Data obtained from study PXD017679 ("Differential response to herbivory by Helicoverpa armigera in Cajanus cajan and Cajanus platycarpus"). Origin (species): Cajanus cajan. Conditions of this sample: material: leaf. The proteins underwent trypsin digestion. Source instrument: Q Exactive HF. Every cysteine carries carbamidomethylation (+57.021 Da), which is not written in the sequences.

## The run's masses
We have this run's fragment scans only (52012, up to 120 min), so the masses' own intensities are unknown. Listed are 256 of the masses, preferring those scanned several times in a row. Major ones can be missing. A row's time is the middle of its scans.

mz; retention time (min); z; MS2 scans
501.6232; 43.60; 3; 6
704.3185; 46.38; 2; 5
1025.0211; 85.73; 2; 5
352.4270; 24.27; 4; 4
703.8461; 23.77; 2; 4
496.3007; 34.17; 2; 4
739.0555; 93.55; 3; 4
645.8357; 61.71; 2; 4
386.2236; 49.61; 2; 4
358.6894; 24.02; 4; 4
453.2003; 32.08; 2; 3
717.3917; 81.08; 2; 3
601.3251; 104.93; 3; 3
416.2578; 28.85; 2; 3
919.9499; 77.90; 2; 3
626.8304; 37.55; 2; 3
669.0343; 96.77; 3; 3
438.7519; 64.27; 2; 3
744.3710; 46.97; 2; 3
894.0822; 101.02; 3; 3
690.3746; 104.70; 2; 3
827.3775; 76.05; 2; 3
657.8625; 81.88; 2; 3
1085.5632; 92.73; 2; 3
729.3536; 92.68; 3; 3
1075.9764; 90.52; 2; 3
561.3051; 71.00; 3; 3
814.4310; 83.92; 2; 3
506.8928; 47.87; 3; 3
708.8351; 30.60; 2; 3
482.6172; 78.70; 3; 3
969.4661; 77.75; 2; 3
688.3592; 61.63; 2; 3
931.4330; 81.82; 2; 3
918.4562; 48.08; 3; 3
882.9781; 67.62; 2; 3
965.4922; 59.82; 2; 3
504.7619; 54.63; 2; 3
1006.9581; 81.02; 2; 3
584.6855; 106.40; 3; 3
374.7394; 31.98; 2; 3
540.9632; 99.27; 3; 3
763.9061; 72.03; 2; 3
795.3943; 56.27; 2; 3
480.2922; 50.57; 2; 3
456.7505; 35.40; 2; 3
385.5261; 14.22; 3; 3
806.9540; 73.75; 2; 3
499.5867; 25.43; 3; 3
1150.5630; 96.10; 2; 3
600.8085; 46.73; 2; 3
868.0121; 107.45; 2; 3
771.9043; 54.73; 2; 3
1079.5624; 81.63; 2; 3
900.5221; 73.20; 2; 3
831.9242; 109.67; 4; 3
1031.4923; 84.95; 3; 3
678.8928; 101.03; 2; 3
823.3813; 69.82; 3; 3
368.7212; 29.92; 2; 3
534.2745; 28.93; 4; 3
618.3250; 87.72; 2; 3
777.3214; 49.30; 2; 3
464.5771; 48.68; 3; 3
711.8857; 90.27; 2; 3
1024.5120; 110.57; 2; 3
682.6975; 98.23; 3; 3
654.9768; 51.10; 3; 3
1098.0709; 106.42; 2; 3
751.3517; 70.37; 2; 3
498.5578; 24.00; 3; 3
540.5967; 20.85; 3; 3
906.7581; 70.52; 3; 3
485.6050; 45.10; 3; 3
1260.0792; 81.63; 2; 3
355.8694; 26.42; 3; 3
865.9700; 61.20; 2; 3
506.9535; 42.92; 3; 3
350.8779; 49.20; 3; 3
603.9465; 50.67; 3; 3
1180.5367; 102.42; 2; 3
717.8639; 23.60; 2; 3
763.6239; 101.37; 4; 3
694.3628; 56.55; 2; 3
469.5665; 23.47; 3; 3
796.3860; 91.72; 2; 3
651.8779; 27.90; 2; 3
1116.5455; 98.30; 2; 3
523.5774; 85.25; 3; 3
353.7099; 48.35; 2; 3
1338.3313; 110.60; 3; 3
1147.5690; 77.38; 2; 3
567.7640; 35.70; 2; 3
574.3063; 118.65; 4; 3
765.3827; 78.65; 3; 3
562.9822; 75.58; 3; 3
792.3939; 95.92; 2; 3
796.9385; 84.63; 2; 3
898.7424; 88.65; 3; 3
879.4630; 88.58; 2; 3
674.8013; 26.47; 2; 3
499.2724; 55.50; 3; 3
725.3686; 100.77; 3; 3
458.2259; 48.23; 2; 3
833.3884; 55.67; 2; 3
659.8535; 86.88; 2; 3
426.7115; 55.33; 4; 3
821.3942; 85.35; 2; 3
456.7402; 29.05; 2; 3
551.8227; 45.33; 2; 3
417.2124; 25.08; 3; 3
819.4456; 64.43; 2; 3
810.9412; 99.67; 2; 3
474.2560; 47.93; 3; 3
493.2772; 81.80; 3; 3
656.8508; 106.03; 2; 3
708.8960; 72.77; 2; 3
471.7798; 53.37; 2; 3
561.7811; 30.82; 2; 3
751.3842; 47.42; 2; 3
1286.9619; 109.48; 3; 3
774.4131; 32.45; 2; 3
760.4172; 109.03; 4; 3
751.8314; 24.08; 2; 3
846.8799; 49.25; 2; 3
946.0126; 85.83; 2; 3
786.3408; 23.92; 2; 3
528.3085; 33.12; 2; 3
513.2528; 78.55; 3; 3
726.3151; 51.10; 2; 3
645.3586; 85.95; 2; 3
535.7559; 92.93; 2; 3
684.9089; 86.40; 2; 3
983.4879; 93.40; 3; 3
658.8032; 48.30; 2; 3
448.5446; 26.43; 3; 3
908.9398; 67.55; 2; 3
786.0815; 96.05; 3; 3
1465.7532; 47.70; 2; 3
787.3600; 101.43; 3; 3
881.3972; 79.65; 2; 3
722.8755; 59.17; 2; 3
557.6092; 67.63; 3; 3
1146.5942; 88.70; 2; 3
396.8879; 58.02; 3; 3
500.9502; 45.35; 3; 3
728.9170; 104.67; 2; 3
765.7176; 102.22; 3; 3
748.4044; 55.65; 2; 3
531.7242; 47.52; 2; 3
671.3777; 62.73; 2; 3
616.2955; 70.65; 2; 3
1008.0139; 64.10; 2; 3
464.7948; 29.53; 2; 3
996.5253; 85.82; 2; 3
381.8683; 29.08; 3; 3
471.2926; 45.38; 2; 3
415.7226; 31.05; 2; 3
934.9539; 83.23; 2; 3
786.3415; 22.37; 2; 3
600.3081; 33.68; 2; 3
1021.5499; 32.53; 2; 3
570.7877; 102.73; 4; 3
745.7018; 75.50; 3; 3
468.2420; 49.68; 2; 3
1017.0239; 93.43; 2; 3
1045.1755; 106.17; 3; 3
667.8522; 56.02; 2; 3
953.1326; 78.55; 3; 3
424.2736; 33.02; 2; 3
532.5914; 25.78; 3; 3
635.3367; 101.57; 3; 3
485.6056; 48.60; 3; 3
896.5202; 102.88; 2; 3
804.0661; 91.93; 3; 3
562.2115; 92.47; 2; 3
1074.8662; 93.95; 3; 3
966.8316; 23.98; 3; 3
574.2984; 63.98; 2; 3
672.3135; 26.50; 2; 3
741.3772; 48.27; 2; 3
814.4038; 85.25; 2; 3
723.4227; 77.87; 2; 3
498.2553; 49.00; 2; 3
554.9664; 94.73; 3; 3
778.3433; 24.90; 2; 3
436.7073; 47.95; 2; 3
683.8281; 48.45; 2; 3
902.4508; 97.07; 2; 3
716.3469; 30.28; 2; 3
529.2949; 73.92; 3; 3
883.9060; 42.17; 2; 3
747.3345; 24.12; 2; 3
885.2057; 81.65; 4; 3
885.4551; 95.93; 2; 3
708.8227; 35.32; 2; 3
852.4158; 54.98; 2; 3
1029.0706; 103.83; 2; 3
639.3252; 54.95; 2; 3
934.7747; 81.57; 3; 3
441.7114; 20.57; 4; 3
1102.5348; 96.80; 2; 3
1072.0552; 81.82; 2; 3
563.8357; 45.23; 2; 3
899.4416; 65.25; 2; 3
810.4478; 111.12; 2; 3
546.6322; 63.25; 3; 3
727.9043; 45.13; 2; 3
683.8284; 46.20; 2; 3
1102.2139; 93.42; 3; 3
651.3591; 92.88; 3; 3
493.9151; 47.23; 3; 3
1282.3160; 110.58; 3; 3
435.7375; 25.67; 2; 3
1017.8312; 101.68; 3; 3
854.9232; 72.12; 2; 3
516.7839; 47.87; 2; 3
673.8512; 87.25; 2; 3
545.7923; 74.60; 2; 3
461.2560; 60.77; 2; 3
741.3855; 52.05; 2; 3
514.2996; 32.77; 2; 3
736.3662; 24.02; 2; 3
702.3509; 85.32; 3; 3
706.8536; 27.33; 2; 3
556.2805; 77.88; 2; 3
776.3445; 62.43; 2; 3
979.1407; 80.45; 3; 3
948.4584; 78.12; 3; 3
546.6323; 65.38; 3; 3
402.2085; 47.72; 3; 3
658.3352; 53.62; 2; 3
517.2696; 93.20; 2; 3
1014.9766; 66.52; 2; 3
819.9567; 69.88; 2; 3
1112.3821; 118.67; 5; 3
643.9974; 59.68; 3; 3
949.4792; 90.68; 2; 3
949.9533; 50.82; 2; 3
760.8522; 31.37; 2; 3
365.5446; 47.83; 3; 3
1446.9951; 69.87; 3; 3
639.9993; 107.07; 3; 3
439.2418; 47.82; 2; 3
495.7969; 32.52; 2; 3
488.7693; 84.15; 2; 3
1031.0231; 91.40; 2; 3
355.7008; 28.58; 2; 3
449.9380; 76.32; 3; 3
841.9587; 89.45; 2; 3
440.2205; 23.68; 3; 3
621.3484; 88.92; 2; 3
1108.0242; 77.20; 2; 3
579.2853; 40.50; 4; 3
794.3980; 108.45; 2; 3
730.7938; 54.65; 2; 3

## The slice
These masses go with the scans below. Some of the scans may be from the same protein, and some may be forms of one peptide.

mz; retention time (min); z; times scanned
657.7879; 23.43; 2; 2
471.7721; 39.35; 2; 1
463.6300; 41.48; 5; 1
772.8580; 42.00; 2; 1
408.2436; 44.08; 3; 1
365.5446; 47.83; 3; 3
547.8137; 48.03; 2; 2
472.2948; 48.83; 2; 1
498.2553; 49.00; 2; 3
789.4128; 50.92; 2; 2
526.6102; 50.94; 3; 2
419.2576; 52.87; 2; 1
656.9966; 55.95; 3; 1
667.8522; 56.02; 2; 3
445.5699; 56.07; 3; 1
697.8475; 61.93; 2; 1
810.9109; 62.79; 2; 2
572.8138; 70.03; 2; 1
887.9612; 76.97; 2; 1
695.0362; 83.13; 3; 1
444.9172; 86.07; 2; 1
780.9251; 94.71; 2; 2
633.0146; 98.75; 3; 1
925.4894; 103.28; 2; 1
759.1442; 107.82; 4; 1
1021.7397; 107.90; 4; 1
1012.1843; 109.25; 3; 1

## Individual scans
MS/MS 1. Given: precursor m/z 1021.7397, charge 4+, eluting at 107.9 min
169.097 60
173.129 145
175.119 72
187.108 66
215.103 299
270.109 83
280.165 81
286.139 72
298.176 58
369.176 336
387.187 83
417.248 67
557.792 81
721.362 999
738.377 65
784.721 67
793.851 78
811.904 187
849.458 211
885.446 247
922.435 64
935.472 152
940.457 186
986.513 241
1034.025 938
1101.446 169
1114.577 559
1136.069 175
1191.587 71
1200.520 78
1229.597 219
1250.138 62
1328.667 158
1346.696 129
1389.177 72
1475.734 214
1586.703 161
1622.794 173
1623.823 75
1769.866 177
Fragment annotation: no assignments
Leading candidate: no confident match

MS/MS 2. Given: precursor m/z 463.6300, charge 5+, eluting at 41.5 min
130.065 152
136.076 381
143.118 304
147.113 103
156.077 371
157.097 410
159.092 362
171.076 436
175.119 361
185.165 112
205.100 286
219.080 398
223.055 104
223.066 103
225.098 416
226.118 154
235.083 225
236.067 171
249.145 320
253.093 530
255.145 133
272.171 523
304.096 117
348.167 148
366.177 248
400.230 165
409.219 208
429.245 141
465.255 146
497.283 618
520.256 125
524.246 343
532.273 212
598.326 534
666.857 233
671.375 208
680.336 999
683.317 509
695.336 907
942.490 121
Fragment annotation: no assignments
Leading candidate: no reliable match

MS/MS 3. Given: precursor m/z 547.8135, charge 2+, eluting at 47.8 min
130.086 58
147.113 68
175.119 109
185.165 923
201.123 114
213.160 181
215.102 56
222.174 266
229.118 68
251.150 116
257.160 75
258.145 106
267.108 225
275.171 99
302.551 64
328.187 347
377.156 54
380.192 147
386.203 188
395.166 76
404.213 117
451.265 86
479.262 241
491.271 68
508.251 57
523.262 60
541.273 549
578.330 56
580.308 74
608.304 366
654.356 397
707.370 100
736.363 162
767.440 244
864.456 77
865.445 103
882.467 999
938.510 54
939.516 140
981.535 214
Fragment annotation: no assignments
Leading candidate: no reliable match

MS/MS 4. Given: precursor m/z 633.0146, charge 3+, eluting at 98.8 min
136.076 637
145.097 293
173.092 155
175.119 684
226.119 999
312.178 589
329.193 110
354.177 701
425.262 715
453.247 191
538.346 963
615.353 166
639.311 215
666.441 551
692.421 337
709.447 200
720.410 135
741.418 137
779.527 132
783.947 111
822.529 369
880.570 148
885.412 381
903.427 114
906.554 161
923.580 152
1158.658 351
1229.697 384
Fragment annotation: no assignments
Leading candidate: none found

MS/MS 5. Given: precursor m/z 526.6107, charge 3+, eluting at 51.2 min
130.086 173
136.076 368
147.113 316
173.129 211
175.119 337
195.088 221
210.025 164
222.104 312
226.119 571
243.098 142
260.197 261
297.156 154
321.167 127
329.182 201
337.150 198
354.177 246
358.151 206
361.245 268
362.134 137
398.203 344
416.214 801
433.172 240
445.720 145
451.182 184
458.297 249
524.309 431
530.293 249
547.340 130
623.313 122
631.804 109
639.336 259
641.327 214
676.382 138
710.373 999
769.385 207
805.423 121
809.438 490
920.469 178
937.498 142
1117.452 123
Fragment annotation: 710.373 y(6) | 416.214 b(4) | 226.119 b(2)-H2O | 809.438 y(7) | 524.309 y(4) | 136.076 Imm-Y | 398.203 b(4)-H2O | 147.113 y(1) | 361.245 y(3) | 260.197 y(2) | 639.336 y(5) | 354.177 internal PQQ | 641.327 b(6) | 769.385 b(7) | 451.182 internal ADYT | 920.469 y(8)-NH3 | 130.086 y(1)-NH3 | 297.156 b(3)-H2O | 937.498 y(8) | 321.167 b(6)++ | 623.313 b(6)-H2O
Leading candidate: DKATPQQVADYTLK
Match confidence: near certain, 99%
Source protein: a variant or close relative of Fructose-bisphosphate aldolase (KK1_021898, A0A151TMM9)

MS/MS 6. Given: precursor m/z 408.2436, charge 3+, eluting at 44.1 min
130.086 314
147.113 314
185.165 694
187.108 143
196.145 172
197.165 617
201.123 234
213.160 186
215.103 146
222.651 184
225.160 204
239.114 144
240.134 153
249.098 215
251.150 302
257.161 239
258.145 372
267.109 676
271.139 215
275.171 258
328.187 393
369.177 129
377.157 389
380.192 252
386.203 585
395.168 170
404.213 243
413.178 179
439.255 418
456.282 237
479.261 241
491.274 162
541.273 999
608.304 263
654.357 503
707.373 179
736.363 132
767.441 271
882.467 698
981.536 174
Fragment annotation: no assignments
Leading candidate: no reliable match

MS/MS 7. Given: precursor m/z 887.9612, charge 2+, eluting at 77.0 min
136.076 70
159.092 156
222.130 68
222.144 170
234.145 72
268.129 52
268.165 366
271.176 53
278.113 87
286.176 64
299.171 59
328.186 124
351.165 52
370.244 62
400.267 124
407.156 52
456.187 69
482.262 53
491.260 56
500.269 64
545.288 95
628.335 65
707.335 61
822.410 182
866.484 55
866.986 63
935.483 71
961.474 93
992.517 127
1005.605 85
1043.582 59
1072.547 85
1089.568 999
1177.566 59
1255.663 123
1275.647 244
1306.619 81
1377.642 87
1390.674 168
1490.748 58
Fragment annotation: 1089.568 y(10) | 268.165 b(3)-H2O | 1275.647 y(11) | 822.410 y(7) | 1390.674 y(12) | 159.092 Imm-W | 992.517 y(9) | 328.186 internal IVD | 400.267 y(3) | 545.288 y(10)++ | 1072.547 y(10)-NH3 | 136.076 Imm-Y | 456.187 internal DWPG | 286.176 b(3) | 500.269 b(5) | 482.262 b(5)-H2O
Leading candidate: ATIVDWPGLGYSDRPK
Match confidence: near certain, 99%
Source protein: AB hydrolase-1 domain-containing protein (KK1_001745, A0A151SL74)

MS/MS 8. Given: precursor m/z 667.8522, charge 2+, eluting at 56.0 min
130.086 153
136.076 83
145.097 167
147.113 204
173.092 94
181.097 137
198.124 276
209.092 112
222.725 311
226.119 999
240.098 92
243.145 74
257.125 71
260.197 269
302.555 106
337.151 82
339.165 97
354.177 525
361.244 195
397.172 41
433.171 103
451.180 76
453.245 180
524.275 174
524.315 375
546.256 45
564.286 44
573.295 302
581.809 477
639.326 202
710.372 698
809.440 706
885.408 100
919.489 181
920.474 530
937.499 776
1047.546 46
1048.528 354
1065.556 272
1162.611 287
Compared with scan 5, the neutral mass is about 243.12 Da lighter. The peaks in common include scan 5's y(1), y(2), y(3), y(6), y(7) and y(8). Shifted by that mass: scan 5's b(4) to 173.092 (b(2) here).
Fragment annotation: 226.119 internal PQ | 937.499 y(8) | 809.440 y(7) | 710.372 y(6) | 920.474 y(8)-NH3 | 354.177 internal PQQ | 581.809 y(10)++ | 1048.528 y(9)-NH3 | 573.295 y(10)-NH3++ | 1162.611 y(10) | 198.124 internal PQ-CO | 1065.556 y(9) | 260.197 y(2) | 147.113 y(1) | 361.244 y(3) | 919.489 y(8)-H2O | 453.245 internal PQQV | 524.275 y(9)-H2O++ | 145.097 a(2) | 130.086 y(1)-NH3 | 173.092 b(2) | 136.076 Imm-Y | 451.180 internal ADYT | 257.125 internal QQ | 1047.546 y(9)-H2O
Leading candidate: ATPQQVADYTLK
Match confidence: near certain, 99%
Source protein: a variant or close relative of Fructose-bisphosphate aldolase (KK1_021898, A0A151TMM9)

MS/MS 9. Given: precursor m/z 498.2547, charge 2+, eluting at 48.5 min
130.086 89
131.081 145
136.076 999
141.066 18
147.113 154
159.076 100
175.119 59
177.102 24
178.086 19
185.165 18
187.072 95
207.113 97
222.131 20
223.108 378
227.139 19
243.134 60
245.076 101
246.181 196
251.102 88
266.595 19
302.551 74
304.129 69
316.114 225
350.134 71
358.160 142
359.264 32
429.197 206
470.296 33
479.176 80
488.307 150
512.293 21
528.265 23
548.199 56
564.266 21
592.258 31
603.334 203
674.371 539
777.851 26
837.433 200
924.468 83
Fragment annotation: 136.076 Imm-Y | 674.371 y(6) | 223.108 internal SY-CO | 316.114 internal ADE | 429.197 internal ADEL | 603.334 y(5) | 837.433 y(7) | 246.181 y(2) | 147.113 y(1) | 488.307 y(4) | 131.081 a(2) | 358.160 internal DEL | 245.076 internal DE | 159.076 b(2) | 187.072 internal AD | 130.086 y(1)-NH3 | 251.102 internal SY | 924.468 y(8) | 479.176 internal YADE | 350.134 internal YAD | 304.129 b(3)-H2O | 243.134 internal EL | 470.296 y(4)-H2O | 359.264 y(3) | 141.066 b(2)-H2O
Leading candidate: ASYADELVK
Match confidence: near certain, 99%
Source protein: a variant or close relative of Fructose-bisphosphate aldolase (KK1_021898, A0A151TMM9)

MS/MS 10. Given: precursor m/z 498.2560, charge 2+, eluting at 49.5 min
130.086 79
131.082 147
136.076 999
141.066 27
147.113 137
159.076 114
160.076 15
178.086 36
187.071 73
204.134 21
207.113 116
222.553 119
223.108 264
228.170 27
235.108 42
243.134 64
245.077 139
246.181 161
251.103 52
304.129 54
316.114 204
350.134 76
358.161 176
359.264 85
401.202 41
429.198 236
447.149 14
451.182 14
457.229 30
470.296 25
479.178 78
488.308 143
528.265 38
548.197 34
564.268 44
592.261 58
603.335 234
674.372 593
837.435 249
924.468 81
The same precursor as scan 9. Shared peaks include that scan's y(1), y(2), y(3), y(4), y(5), y(6), y(7) and y(8).
Fragment annotation: 136.076 Imm-Y | 674.372 y(6) | 223.108 internal SY-CO | 837.435 y(7) | 429.198 internal ADEL | 603.335 y(5) | 316.114 internal ADE | 358.161 internal DEL | 246.181 y(2) | 131.082 a(2) | 488.308 y(4) | 245.077 internal DE | 147.113 y(1) | 207.113 internal YA-CO | 159.076 b(2) | 359.264 y(3) | 924.468 y(8) | 130.086 y(1)-NH3 | 479.178 internal YADE | 350.134 internal YAD | 187.071 internal AD | 243.134 internal EL | 304.129 b(3)-H2O | 251.103 internal SY | 235.108 internal YA | 457.229 internal DELV | 228.170 y(2)-H2O | 141.066 b(2)-H2O | 470.296 y(4)-H2O
Leading candidate: ASYADELVK
Match confidence: near certain, 99%
Source protein: a variant or close relative of Fructose-bisphosphate aldolase (KK1_021898, A0A151TMM9)

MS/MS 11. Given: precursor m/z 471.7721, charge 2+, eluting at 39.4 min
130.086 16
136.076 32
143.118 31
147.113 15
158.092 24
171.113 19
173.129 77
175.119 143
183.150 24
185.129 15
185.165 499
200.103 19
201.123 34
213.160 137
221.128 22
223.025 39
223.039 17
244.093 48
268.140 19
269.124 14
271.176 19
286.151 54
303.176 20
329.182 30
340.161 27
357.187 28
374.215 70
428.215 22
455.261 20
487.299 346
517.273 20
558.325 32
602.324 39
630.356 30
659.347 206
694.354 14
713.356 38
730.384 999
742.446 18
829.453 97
Fragment annotation: 730.384 y(7) | 185.165 a(2) | 487.299 y(4) | 659.347 y(6) | 175.119 y(1) | 213.160 b(2) | 829.453 y(8) | 374.215 y(3) | 286.151 y(2)-NH3 | 244.093 internal AGD | 602.324 y(5) | 713.356 y(7)-NH3 | 143.118 internal VA-CO | 357.187 y(3)-NH3 | 158.092 y(1)-NH3 | 428.215 internal DIAQ | 303.176 y(2) | 200.103 internal AQ | 171.113 internal VA | 185.129 internal IA
Leading candidate: LVAGDIAQR
Match confidence: near certain, 99%
Source protein: AB hydrolase-1 domain-containing protein (KK1_001745, A0A151SL74)

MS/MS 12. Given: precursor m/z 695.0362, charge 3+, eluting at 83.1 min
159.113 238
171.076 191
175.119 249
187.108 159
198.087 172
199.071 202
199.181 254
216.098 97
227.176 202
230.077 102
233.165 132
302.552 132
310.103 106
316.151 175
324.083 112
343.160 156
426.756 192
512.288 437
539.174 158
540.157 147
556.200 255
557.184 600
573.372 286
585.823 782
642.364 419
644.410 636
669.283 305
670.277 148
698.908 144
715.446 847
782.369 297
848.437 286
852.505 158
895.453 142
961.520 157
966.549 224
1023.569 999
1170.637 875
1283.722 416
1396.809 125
Fragment annotation: 1023.569 y(11) | 1170.637 y(12) | 715.446 y(7) | 585.823 y(12)++ | 644.410 y(6) | 557.184 b(5)-NH3 | 512.288 y(11)++ | 642.364 y(13)++ | 1283.722 y(13) | 669.283 b(6)-H2O | 782.369 b(7)-H2O | 573.372 y(5) | 556.200 b(5)-H2O | 199.181 internal LI-CO | 175.119 y(1) | 966.549 y(10) | 199.071 b(2)-NH3 | 227.176 internal LI | 426.756 y(8)++ | 198.087 b(2)-H2O | 852.505 y(8) | 343.160 internal NDL | 698.908 y(14)++ | 895.453 b(8)-H2O | 1396.809 y(14) | 230.077 internal ND | 216.098 b(2)
Leading candidate: QSENDLIIFGGGHAASIVVR
Match confidence: near certain, 99%
Source protein: AB hydrolase-1 domain-containing protein (KK1_001745, A0A151SL74)

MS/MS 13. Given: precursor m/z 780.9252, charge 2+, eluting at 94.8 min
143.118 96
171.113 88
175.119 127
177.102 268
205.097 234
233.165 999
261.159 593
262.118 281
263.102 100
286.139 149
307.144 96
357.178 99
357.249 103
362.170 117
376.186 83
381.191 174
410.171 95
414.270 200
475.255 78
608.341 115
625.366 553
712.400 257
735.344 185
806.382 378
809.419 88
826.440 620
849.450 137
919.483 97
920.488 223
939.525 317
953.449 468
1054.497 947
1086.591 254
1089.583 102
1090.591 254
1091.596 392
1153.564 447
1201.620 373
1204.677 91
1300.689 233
Fragment annotation: 233.165 a(2) | 826.440 y(8) | 261.159 b(2) | 625.366 y(6) | 1201.620 y(11) | 939.525 y(9) | 712.400 y(7) | 1086.591 y(10) | 1300.689 y(12) | 414.270 y(4) | 849.450 b(7) | 362.170 internal VDF | 608.341 y(6)-NH3 | 357.249 y(3) | 263.102 internal DF | 809.419 y(8)-NH3 | 376.186 internal DFI | 475.255 b(4)
Leading candidate: FLVDFINSPNGPIK
Match confidence: near certain, 99%
Source protein: AB hydrolase-1 domain-containing protein (KK1_001745, A0A151SL74)

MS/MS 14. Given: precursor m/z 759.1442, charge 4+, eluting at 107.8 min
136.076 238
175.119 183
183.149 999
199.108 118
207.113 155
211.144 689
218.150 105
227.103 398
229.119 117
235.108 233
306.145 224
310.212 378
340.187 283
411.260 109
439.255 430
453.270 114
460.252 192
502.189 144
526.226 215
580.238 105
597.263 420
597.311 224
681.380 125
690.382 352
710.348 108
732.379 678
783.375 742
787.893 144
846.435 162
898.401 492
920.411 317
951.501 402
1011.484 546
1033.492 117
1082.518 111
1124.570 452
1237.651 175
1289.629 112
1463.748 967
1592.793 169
Fragment annotation: 183.149 internal PI-CO | 1463.748 y(13) | 783.375 y(7) | 211.144 internal PI | 732.379 y(13)++ | 1011.484 y(9) | 898.401 y(8) | 1124.570 y(10) | 439.255 internal PIVE | 951.501 y(17)++ | 227.103 internal EP | 310.212 internal LVP | 920.411 b(9) | 340.187 internal PEI | 136.076 Imm-Y | 235.108 b(2) | 306.145 b(3) | 597.311 y(5) | 460.252 y(4) | 175.119 y(1) | 1237.651 y(11) | 1592.793 y(14) | 846.435 y(15)++ | 207.113 a(2) | 787.893 y(14)-H2O++ | 681.380 internal PEILLD | 199.108 internal EP-CO | 1033.492 b(10) | 229.119 internal VE | 453.270 internal PEIL
Leading candidate: YAAISQDNGLVPIVEPEILLDGEHGIDR
Match confidence: near certain, 99%
Source protein: a variant or close relative of Fructose-bisphosphate aldolase (KK1_021898, A0A151TMM9)

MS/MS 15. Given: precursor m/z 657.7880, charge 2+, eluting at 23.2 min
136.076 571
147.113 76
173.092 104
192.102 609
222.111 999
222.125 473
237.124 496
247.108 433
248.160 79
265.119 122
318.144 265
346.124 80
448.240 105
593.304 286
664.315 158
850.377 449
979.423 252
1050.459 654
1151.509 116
Fragment annotation: 1050.459 y(10) | 136.076 Imm-Y | 237.124 a(2) | 850.377 y(8) | 247.108 b(2)-H2O | 318.144 b(3)-H2O | 979.423 y(9) | 664.315 y(6) | 265.119 b(2) | 1151.509 y(11) | 448.240 y(4) | 173.092 internal TA | 346.124 internal ESE | 248.160 y(2) | 147.113 y(1)
Leading candidate: YTAEGESEEATK
Match confidence: near certain, 99%
Source protein: a variant or close relative of Fructose-bisphosphate aldolase (KK1_021898, A0A151TMM9)

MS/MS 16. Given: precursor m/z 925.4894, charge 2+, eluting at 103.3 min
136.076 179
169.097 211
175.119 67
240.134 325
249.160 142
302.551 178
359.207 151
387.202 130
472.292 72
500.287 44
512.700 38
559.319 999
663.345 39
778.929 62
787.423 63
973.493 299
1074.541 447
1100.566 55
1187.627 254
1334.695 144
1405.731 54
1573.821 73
Fragment annotation: 559.319 y(5) | 1074.541 y(10) | 240.134 internal PAA | 973.493 y(9) | 1187.627 y(11) | 169.097 internal PA | 136.076 Imm-Y | 1334.695 y(12) | 249.160 a(2) | 387.202 internal PAAF | 1573.821 y(15) | 175.119 y(1) | 787.423 y(7) | 1405.731 y(13) | 500.287 internal PAAFL | 663.345 b(6)
Leading candidate: YLPAAFLTGELDPVTSR
Match confidence: near certain, 99%
Source protein: AB hydrolase-1 domain-containing protein (KK1_001745, A0A151SL74)

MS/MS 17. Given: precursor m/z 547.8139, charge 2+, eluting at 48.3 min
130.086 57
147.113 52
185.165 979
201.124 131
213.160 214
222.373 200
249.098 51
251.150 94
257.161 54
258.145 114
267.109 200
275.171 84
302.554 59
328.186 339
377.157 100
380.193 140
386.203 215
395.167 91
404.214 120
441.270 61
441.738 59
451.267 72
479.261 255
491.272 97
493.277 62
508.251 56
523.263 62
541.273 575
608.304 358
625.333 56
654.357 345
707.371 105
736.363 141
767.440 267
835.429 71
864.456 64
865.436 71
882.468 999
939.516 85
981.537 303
Fragment annotation: no assignments
Leading candidate: no peptide assigned

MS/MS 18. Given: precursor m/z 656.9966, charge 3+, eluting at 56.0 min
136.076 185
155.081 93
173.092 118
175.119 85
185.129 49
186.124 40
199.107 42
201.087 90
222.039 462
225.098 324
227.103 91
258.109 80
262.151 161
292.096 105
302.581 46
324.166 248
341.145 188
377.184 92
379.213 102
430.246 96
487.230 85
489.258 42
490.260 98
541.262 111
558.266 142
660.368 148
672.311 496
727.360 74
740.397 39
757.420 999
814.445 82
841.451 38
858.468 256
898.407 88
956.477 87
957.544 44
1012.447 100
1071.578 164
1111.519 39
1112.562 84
Fragment annotation: 757.420 y(7) | 672.311 b(6) | 225.098 b(2) | 858.468 y(8) | 324.166 b(3) | 341.145 internal NPE | 136.076 Imm-Y | 1071.578 y(10) | 262.151 y(2) | 660.368 y(6) | 558.266 b(5) | 541.262 internal PENVT | 379.213 y(7)++ | 1012.447 b(9) | 490.260 y(4) | 155.081 internal PG | 227.103 internal PE | 898.407 b(8) | 487.230 b(4) | 175.119 y(1) | 957.544 y(9) | 199.107 internal TP | 1111.519 b(10) | 740.397 y(7)-NH3
Leading candidate: SHVYANPENVTPGIVESR
Match confidence: near certain, 99%
Source protein: AB hydrolase-1 domain-containing protein (KK1_001745, A0A151SL74)

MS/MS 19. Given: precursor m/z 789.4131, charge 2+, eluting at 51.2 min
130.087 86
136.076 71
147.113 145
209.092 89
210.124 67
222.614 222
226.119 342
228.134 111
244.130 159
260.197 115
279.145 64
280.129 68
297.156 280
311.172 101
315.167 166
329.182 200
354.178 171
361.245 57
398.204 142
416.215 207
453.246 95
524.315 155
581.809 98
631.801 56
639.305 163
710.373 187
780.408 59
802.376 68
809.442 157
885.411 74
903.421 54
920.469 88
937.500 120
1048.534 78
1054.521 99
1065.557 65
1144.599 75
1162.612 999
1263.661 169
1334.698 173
The same neutral mass as scan 5, in a different charge state and at about the same time. The peaks in common include that scan's b(4), y(1), y(2), y(3), y(6), y(7) and y(8).
Fragment annotation: 1162.612 y(10) | 226.119 b(2)-H2O | 297.156 b(3)-H2O | 416.215 b(4) | 710.373 y(6) | 1334.698 y(12) | 354.178 internal PQQ | 1263.661 y(11) | 315.167 b(3) | 244.130 b(2) | 809.442 y(7) | 147.113 y(1) | 398.204 b(4)-H2O | 937.500 y(8) | 260.197 y(2) | 228.134 internal QV | 1054.521 b(10) | 581.809 y(10)++ | 453.246 internal PQQV | 920.469 y(8)-NH3 | 130.087 y(1)-NH3 | 1048.534 y(9)-NH3 | 1144.599 y(10)-H2O | 136.076 Imm-Y | 1065.557 y(9) | 780.408 parent-H2O++ | 361.245 y(3)
Leading candidate: DKATPQQVADYTLK
Match confidence: near certain, 99%
Source protein: a variant or close relative of Fructose-bisphosphate aldolase (KK1_021898, A0A151TMM9)

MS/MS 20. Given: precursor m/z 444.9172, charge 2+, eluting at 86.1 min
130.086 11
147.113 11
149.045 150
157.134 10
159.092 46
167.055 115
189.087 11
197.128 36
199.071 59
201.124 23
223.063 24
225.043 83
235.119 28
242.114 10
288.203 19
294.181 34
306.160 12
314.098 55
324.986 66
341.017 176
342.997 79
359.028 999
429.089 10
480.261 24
Fragment annotation: no assignments
Leading candidate: none found

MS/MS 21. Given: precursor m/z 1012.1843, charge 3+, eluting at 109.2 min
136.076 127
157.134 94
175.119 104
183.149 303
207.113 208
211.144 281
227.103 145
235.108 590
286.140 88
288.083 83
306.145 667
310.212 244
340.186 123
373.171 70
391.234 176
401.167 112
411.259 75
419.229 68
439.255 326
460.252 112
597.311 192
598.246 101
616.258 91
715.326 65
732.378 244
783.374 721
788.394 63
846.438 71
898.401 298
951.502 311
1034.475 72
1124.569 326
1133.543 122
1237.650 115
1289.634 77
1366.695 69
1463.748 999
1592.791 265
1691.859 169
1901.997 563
Compared with scan 14, this peptide measures about 0.98 Da heavier. Shared peaks include scan 14's y(8), y(10), y(11), y(13), y(13)++, y(14), y(15)++ and y(17)++. Shifted by that mass: scan 14's b(10) to 1034.475.
Fragment annotation: 1463.748 y(13) | 783.374 y(7) | 306.145 b(3) | 235.108 b(2) | 1901.997 y(17) | 1124.569 y(10) | 439.255 internal PIVE | 951.502 y(17)++ | 183.149 internal PI-CO | 898.401 y(8) | 211.144 internal PI | 1592.791 y(14) | 732.378 y(13)++ | 310.212 internal LVP | 207.113 a(2) | 597.311 y(5) | 391.234 a(4) | 1691.859 y(15) | 227.103 internal EP | 136.076 Imm-Y | 340.186 internal PEI | 1133.543 b(11) | 1237.650 y(11) | 401.167 internal DN[Deamidated]GL | 460.252 y(4) | 175.119 y(1) | 286.140 internal N[Deamidated]GL | 288.083 internal DN[Deamidated]G | 1034.475 b(10) | 846.438 y(15)++ | 1366.695 y(12) | 419.229 b(4)
Leading candidate: YAAISQDN[Deamidated]GLVPIVEPEILLDGEHGIDR
Match confidence: very likely, 85%
Also possible: YAAISQ[Deamidated]DNGLVPIVEPEILLDGEHGIDR (long shot, 5%)
Same sequence; the site is what is uncertain.
Source protein: a variant or close relative of Fructose-bisphosphate aldolase (KK1_021898, A0A151TMM9)

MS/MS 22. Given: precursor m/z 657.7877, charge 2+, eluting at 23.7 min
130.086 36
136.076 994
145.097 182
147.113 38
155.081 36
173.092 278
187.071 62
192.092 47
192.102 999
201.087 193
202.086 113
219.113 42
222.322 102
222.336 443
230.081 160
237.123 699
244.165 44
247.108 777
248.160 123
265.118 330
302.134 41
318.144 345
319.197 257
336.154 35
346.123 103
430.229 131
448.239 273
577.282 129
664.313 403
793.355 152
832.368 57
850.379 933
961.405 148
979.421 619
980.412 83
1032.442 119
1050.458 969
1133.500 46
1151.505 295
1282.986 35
Same precursor as scan 15. Recurring here: that scan's y(1), y(2), y(4), y(6), y(8), y(9), y(10) and y(11).
Fragment annotation: 136.076 Imm-Y | 1050.458 y(10) | 850.379 y(8) | 247.108 b(2)-H2O | 237.123 a(2) | 979.421 y(9) | 664.313 y(6) | 318.144 b(3)-H2O | 265.118 b(2) | 1151.505 y(11) | 173.092 internal TA | 448.239 y(4) | 319.197 y(3) | 201.087 internal AE | 145.097 internal TA-CO | 793.355 y(7) | 961.405 y(9)-H2O | 430.229 y(4)-H2O | 577.282 y(5) | 248.160 y(2) | 1032.442 y(10)-H2O | 346.123 internal ESE | 187.071 internal EG | 832.368 y(8)-H2O | 1133.500 y(11)-H2O | 302.134 internal TAE | 147.113 y(1) | 130.086 y(1)-NH3 | 155.081 internal TA-H2O | 336.154 b(3)
Leading candidate: YTAEGESEEATK
Match confidence: near certain, 99%
Source protein: a variant or close relative of Fructose-bisphosphate aldolase (KK1_021898, A0A151TMM9)

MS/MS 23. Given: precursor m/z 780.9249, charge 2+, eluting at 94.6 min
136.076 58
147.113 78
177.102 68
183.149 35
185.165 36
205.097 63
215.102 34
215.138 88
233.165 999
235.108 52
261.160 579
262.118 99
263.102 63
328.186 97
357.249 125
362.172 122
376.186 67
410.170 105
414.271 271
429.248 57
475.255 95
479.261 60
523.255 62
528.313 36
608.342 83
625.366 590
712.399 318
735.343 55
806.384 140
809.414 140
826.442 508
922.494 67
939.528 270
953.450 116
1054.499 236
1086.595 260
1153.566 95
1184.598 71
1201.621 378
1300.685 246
The same precursor as scan 13 and at about the same time. The peaks in common include that scan's y(4), y(6), y(7), y(8), y(9), y(10), y(11) and y(12).
Fragment annotation: 233.165 a(2) | 625.366 y(6) | 261.160 b(2) | 826.442 y(8) | 1201.621 y(11) | 712.399 y(7) | 414.271 y(4) | 939.528 y(9) | 1086.595 y(10) | 1300.685 y(12) | 809.414 y(8)-NH3 | 357.249 y(3) | 362.172 internal VDF | 328.186 internal LVD | 475.255 b(4) | 608.342 y(6)-NH3 | 147.113 y(1) | 1184.598 y(11)-NH3 | 922.494 y(9)-NH3 | 376.186 internal DFI | 263.102 internal DF | 479.261 internal PNGPI | 235.108 internal DF-CO | 528.313 y(5) | 215.102 internal VD
Leading candidate: FLVDFINSPNGPIK
Match confidence: near certain, 99%
Source protein: AB hydrolase-1 domain-containing protein (KK1_001745, A0A151SL74)

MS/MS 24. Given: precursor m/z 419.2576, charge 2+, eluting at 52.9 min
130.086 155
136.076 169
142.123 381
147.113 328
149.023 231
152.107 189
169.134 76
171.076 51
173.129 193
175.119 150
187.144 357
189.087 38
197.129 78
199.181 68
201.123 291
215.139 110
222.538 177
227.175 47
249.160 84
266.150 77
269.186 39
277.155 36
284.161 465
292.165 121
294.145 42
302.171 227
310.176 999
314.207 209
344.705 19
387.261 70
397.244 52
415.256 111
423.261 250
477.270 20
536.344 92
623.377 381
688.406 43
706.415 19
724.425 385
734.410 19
Fragment annotation: no assignments
Leading candidate: not identified

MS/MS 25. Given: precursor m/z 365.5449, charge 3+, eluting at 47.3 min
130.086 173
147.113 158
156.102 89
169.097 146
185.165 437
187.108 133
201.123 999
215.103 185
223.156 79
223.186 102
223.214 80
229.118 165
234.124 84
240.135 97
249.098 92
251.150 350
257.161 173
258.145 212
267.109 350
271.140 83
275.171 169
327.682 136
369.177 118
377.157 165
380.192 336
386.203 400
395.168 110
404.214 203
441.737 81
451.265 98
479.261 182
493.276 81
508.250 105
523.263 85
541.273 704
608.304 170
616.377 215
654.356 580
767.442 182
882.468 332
Fragment annotation: no assignments
Leading candidate: unidentified

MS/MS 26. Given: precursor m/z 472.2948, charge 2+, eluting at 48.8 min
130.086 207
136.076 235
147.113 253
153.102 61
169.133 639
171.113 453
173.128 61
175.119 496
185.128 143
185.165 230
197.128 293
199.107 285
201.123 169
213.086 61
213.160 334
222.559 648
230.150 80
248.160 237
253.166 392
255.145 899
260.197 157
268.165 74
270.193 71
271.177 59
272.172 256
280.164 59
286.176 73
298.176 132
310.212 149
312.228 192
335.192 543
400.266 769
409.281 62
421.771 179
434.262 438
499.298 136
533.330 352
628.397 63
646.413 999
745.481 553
Fragment annotation: 646.413 y(6) | 169.133 internal PV-CO | 745.481 y(7) | 335.192 y(3) | 171.113 a(2) | 434.262 y(4) | 533.330 y(5) | 213.160 internal VL | 197.128 internal PV | 199.107 b(2) | 147.113 y(1) | 248.160 y(2) | 185.165 internal VL-CO | 130.086 y(1)-NH3 | 312.228 internal VLV | 421.771 y(8)++ | 310.212 internal PVL | 298.176 b(3) | 230.150 y(2)-H2O | 268.165 internal VVS-H2O | 286.176 internal VVS | 628.397 y(6)-H2O | 409.281 internal PVLV | 280.164 b(3)-H2O
Leading candidate: TPVLVVSTK
Match confidence: near certain, 99%
Source protein: AB hydrolase-1 domain-containing protein (KK1_001745, A0A151SL74)

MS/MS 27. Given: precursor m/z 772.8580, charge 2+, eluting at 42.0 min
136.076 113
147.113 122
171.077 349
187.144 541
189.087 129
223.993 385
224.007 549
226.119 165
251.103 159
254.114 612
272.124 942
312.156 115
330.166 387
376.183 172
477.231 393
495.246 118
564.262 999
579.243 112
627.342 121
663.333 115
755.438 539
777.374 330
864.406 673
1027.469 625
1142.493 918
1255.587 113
Fragment annotation: 564.262 y(5) | 272.124 b(3)-H2O | 1142.493 y(10) | 864.406 y(8) | 1027.469 y(9) | 477.231 y(4) | 330.166 internal TLD | 171.077 b(2)-H2O | 777.374 y(7) | 376.183 y(3) | 251.103 internal YS | 189.087 b(2) | 147.113 y(1) | 312.156 internal TLD-H2O | 663.333 y(6) | 136.076 Imm-Y | 1255.587 y(11)
Leading candidate: STTLDYSNVSTNDK
Match confidence: near certain, 99%
Source protein: AB hydrolase-1 domain-containing protein (KK1_001745, A0A151SL74)

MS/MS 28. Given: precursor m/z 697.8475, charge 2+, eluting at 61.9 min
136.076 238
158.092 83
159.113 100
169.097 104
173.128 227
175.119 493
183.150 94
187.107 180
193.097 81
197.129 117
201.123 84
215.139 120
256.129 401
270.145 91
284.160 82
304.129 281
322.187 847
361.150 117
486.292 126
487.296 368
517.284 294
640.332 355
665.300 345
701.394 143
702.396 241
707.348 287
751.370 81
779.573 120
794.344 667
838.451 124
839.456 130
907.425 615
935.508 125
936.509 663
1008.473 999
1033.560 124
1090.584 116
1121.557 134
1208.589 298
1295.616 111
Fragment annotation: 1008.473 y(8) | 322.187 y(2) | 794.344 y(6) | 907.425 y(7) | 175.119 y(1) | 256.129 b(3)-H2O | 665.300 y(5) | 1208.589 y(10) | 173.128 internal SL-CO | 187.107 b(2) | 1121.557 y(9) | 215.139 internal LT | 197.129 internal LT-H2O | 1295.616 y(11) | 169.097 b(2)-H2O | 159.113 a(2) | 201.123 internal SL | 158.092 y(1)-NH3
Leading candidate: VSSLTLENNDFR
Match confidence: near certain, 99%
Source protein: MAR-binding filament-like protein 1-1 (KK1_022301, A0A151TNN2)

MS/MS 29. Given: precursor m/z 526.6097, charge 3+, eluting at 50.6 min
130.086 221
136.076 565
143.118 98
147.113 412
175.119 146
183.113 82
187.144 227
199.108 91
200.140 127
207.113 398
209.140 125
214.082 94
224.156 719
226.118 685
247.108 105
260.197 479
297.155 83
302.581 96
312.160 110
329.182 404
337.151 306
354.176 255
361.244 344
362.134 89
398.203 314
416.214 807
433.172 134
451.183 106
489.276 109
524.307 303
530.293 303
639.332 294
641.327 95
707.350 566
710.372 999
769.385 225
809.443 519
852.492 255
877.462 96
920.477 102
The same precursor as scan 5. The peaks in common include that scan's b(7), y(1), y(2), y(3), y(4), y(5), y(6) and y(7).
Fragment annotation: 710.372 y(6) | 416.214 b(4) | 226.118 b(2)-H2O | 707.350 b(13)-H2O++ | 136.076 Imm-Y | 809.443 y(7) | 260.197 y(2) | 147.113 y(1) | 361.244 y(3) | 398.203 b(4)-H2O | 524.307 y(4) | 639.332 y(5) | 354.176 internal PQQ | 769.385 b(7) | 130.086 y(1)-NH3 | 200.140 internal KA | 312.160 b(6)-H2O++ | 451.183 internal ADYT | 920.477 y(8)-NH3 | 641.327 b(6) | 199.108 internal TP | 297.155 b(3)-H2O
Leading candidate: DKATPQQVADYTLK
Match confidence: near certain, 99%
Source protein: a variant or close relative of Fructose-bisphosphate aldolase (KK1_021898, A0A151TMM9)

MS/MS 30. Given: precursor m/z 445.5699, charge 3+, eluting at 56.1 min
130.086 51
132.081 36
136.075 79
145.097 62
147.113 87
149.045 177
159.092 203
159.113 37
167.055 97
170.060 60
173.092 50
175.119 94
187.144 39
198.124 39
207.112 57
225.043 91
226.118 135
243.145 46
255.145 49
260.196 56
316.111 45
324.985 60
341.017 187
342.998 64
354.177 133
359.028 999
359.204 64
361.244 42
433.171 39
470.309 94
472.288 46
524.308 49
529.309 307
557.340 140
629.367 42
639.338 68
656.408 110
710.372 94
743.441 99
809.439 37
The same neutral mass as scan 8, at another charge and at about the same time. The peaks in common include that scan's b(2), y(1), y(2), y(3), y(6) and y(7).
Fragment annotation: 710.372 y(6) | 147.113 y(1) | 136.075 Imm-Y | 639.338 y(5) | 145.097 a(2) | 260.196 y(2) | 130.086 y(1)-NH3 | 173.092 b(2) | 524.308 y(4) | 361.244 y(3) | 809.439 y(7)
Leading candidate: ATPQQVADYTLK
Match confidence: near certain, 99%
Source protein: a variant or close relative of Fructose-bisphosphate aldolase (KK1_021898, A0A151TMM9)
Likely also present: FSVSPVVR, 2+, precursor 445.76. Ions: 175.119 y(1) | 470.309 y(4) | 557.340 y(5) | 656.408 y(6) | 743.441 y(7)

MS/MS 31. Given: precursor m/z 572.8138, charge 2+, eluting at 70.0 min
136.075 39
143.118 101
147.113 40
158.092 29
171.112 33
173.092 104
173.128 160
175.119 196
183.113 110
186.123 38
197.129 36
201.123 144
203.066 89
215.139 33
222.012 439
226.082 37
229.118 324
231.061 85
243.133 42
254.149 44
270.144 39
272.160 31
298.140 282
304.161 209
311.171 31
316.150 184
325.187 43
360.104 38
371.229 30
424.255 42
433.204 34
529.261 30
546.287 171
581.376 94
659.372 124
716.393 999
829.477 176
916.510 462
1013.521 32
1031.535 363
Fragment annotation: 716.393 y(6) | 916.510 y(8) | 1031.535 y(9) | 229.118 b(2) | 298.140 b(3)-H2O | 304.161 y(2) | 175.119 y(1) | 316.150 b(3) | 829.477 y(7) | 546.287 y(4) | 201.123 a(2) | 659.372 y(5) | 143.118 internal IG-CO | 203.066 internal DS | 243.133 internal LE | 433.204 y(3) | 215.139 internal LE-CO | 171.112 internal IG | 1013.521 y(9)-H2O | 529.261 y(4)-NH3 | 371.229 internal SIGI | 158.092 y(1)-NH3
Leading candidate: IDSIGILEER
Match confidence: near certain, 99%
Source protein: MAR-binding filament-like protein 1-1 (KK1_022301, A0A151TNN2)

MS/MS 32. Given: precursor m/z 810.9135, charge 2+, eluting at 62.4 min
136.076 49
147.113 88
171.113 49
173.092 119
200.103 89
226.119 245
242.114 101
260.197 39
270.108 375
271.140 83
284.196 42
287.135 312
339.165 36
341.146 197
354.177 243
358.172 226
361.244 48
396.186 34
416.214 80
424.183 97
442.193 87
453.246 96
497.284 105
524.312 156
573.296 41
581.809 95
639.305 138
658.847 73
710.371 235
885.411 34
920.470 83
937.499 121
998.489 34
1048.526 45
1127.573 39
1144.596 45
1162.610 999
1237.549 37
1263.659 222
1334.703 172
Relative to scan 19, the neutral mass is about 43.00 Da heavier. Recurring here: scan 19's y(2), y(3), y(6), y(8), y(10), y(10)++, y(11) and y(12). Moved by the same mass: scan 19's b(2) to 287.135, b(3) to 358.172.
Fragment annotation: 1162.610 y(10) | 270.108 b(2)-NH3 | 287.135 b(2) | 226.119 internal PQ | 354.177 internal PQQ | 710.371 y(6) | 358.172 b(3) | 1263.659 y(11) | 341.146 b(3)-NH3 | 1334.703 y(12) | 524.312 y(4) | 639.305 internal PQQVAD | 937.499 y(8) | 173.092 internal AT | 453.246 internal PQQV | 581.809 y(10)++ | 147.113 y(1) | 442.193 b(4)-NH3 | 920.470 y(8)-NH3 | 658.847 y(12)-H2O++ | 136.076 Imm-Y | 171.113 internal VA | 361.244 y(3) | 1144.596 y(10)-H2O | 1048.526 y(9)-NH3 | 573.296 y(10)-NH3++ | 260.197 y(2)
Leading candidate: DK[Carbamyl]ATPQQVADYTLK
Match confidence: very likely, 85%
Also possible: other (long shot, 15%)
Source protein: a variant or close relative of Fructose-bisphosphate aldolase (KK1_021898, A0A151TMM9)

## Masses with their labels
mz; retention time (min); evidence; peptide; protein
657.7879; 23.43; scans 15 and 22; YTAEGESEEATK; a variant or close relative of Fructose-bisphosphate aldolase (A0A151TMM9)
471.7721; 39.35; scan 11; LVAGDIAQR; AB hydrolase-1 domain-containing protein (A0A151SL74)
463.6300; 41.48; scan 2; unknown; -
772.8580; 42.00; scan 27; STTLDYSNVSTNDK; AB hydrolase-1 domain-containing protein (A0A151SL74)
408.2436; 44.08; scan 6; unknown; -
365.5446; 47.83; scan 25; unknown; -
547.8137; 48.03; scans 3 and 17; unknown; -
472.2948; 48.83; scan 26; TPVLVVSTK; AB hydrolase-1 domain-containing protein (A0A151SL74)
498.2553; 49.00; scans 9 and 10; ASYADELVK; a variant or close relative of Fructose-bisphosphate aldolase (A0A151TMM9)
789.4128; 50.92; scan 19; DKATPQQVADYTLK; a variant or close relative of Fructose-bisphosphate aldolase (A0A151TMM9)
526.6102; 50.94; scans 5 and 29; DKATPQQVADYTLK; a variant or close relative of Fructose-bisphosphate aldolase (A0A151TMM9)
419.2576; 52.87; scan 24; unknown; -
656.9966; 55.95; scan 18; SHVYANPENVTPGIVESR; AB hydrolase-1 domain-containing protein (A0A151SL74)
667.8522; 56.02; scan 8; ATPQQVADYTLK; a variant or close relative of Fructose-bisphosphate aldolase (A0A151TMM9)
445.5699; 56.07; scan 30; ATPQQVADYTLK; a variant or close relative of Fructose-bisphosphate aldolase (A0A151TMM9)
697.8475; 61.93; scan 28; VSSLTLENNDFR; MAR-binding filament-like protein 1-1 (A0A151TNN2)
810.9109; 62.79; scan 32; DK[Carbamyl]ATPQQVADYTLK; a variant or close relative of Fructose-bisphosphate aldolase (A0A151TMM9)
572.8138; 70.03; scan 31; IDSIGILEER; MAR-binding filament-like protein 1-1 (A0A151TNN2)
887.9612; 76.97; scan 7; ATIVDWPGLGYSDRPK; AB hydrolase-1 domain-containing protein (A0A151SL74)
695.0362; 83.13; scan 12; QSENDLIIFGGGHAASIVVR; AB hydrolase-1 domain-containing protein (A0A151SL74)
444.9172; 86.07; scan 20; unknown; -
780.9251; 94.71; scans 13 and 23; FLVDFINSPNGPIK; AB hydrolase-1 domain-containing protein (A0A151SL74)
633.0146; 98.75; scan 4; unknown; -
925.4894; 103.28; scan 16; YLPAAFLTGELDPVTSR; AB hydrolase-1 domain-containing protein (A0A151SL74)
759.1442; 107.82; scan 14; YAAISQDNGLVPIVEPEILLDGEHGIDR; a variant or close relative of Fructose-bisphosphate aldolase (A0A151TMM9)
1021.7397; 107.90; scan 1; unknown; -
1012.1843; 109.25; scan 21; YAAISQDN[Deamidated]GLVPIVEPEILLDGEHGIDR (site uncertain); a variant or close relative of Fructose-bisphosphate aldolase (A0A151TMM9)

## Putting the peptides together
- Scans 5, 8, 9, 10, 14, 15, 19, 21, 22, 29, 30 and 32: 5 peptides of Fructose-bisphosphate aldolase (KK1_021898, A0A151TMM9) or of its close relatives.
- Scans 7, 11, 12, 13, 16, 18, 23, 26 and 27: 8 peptides of AB hydrolase-1 domain-containing protein (KK1_001745, A0A151SL74). These scans cover residues 41-54, 107-115, 123-138, 149-182, 252-269, 280-296 and 310-318 of its 373 residues.
- Scans 28 and 31: 2 peptides of MAR-binding filament-like protein 1-1 (KK1_022301, A0A151TNN2). These scans cover residues 101-110 and 188-199 of its 567 residues.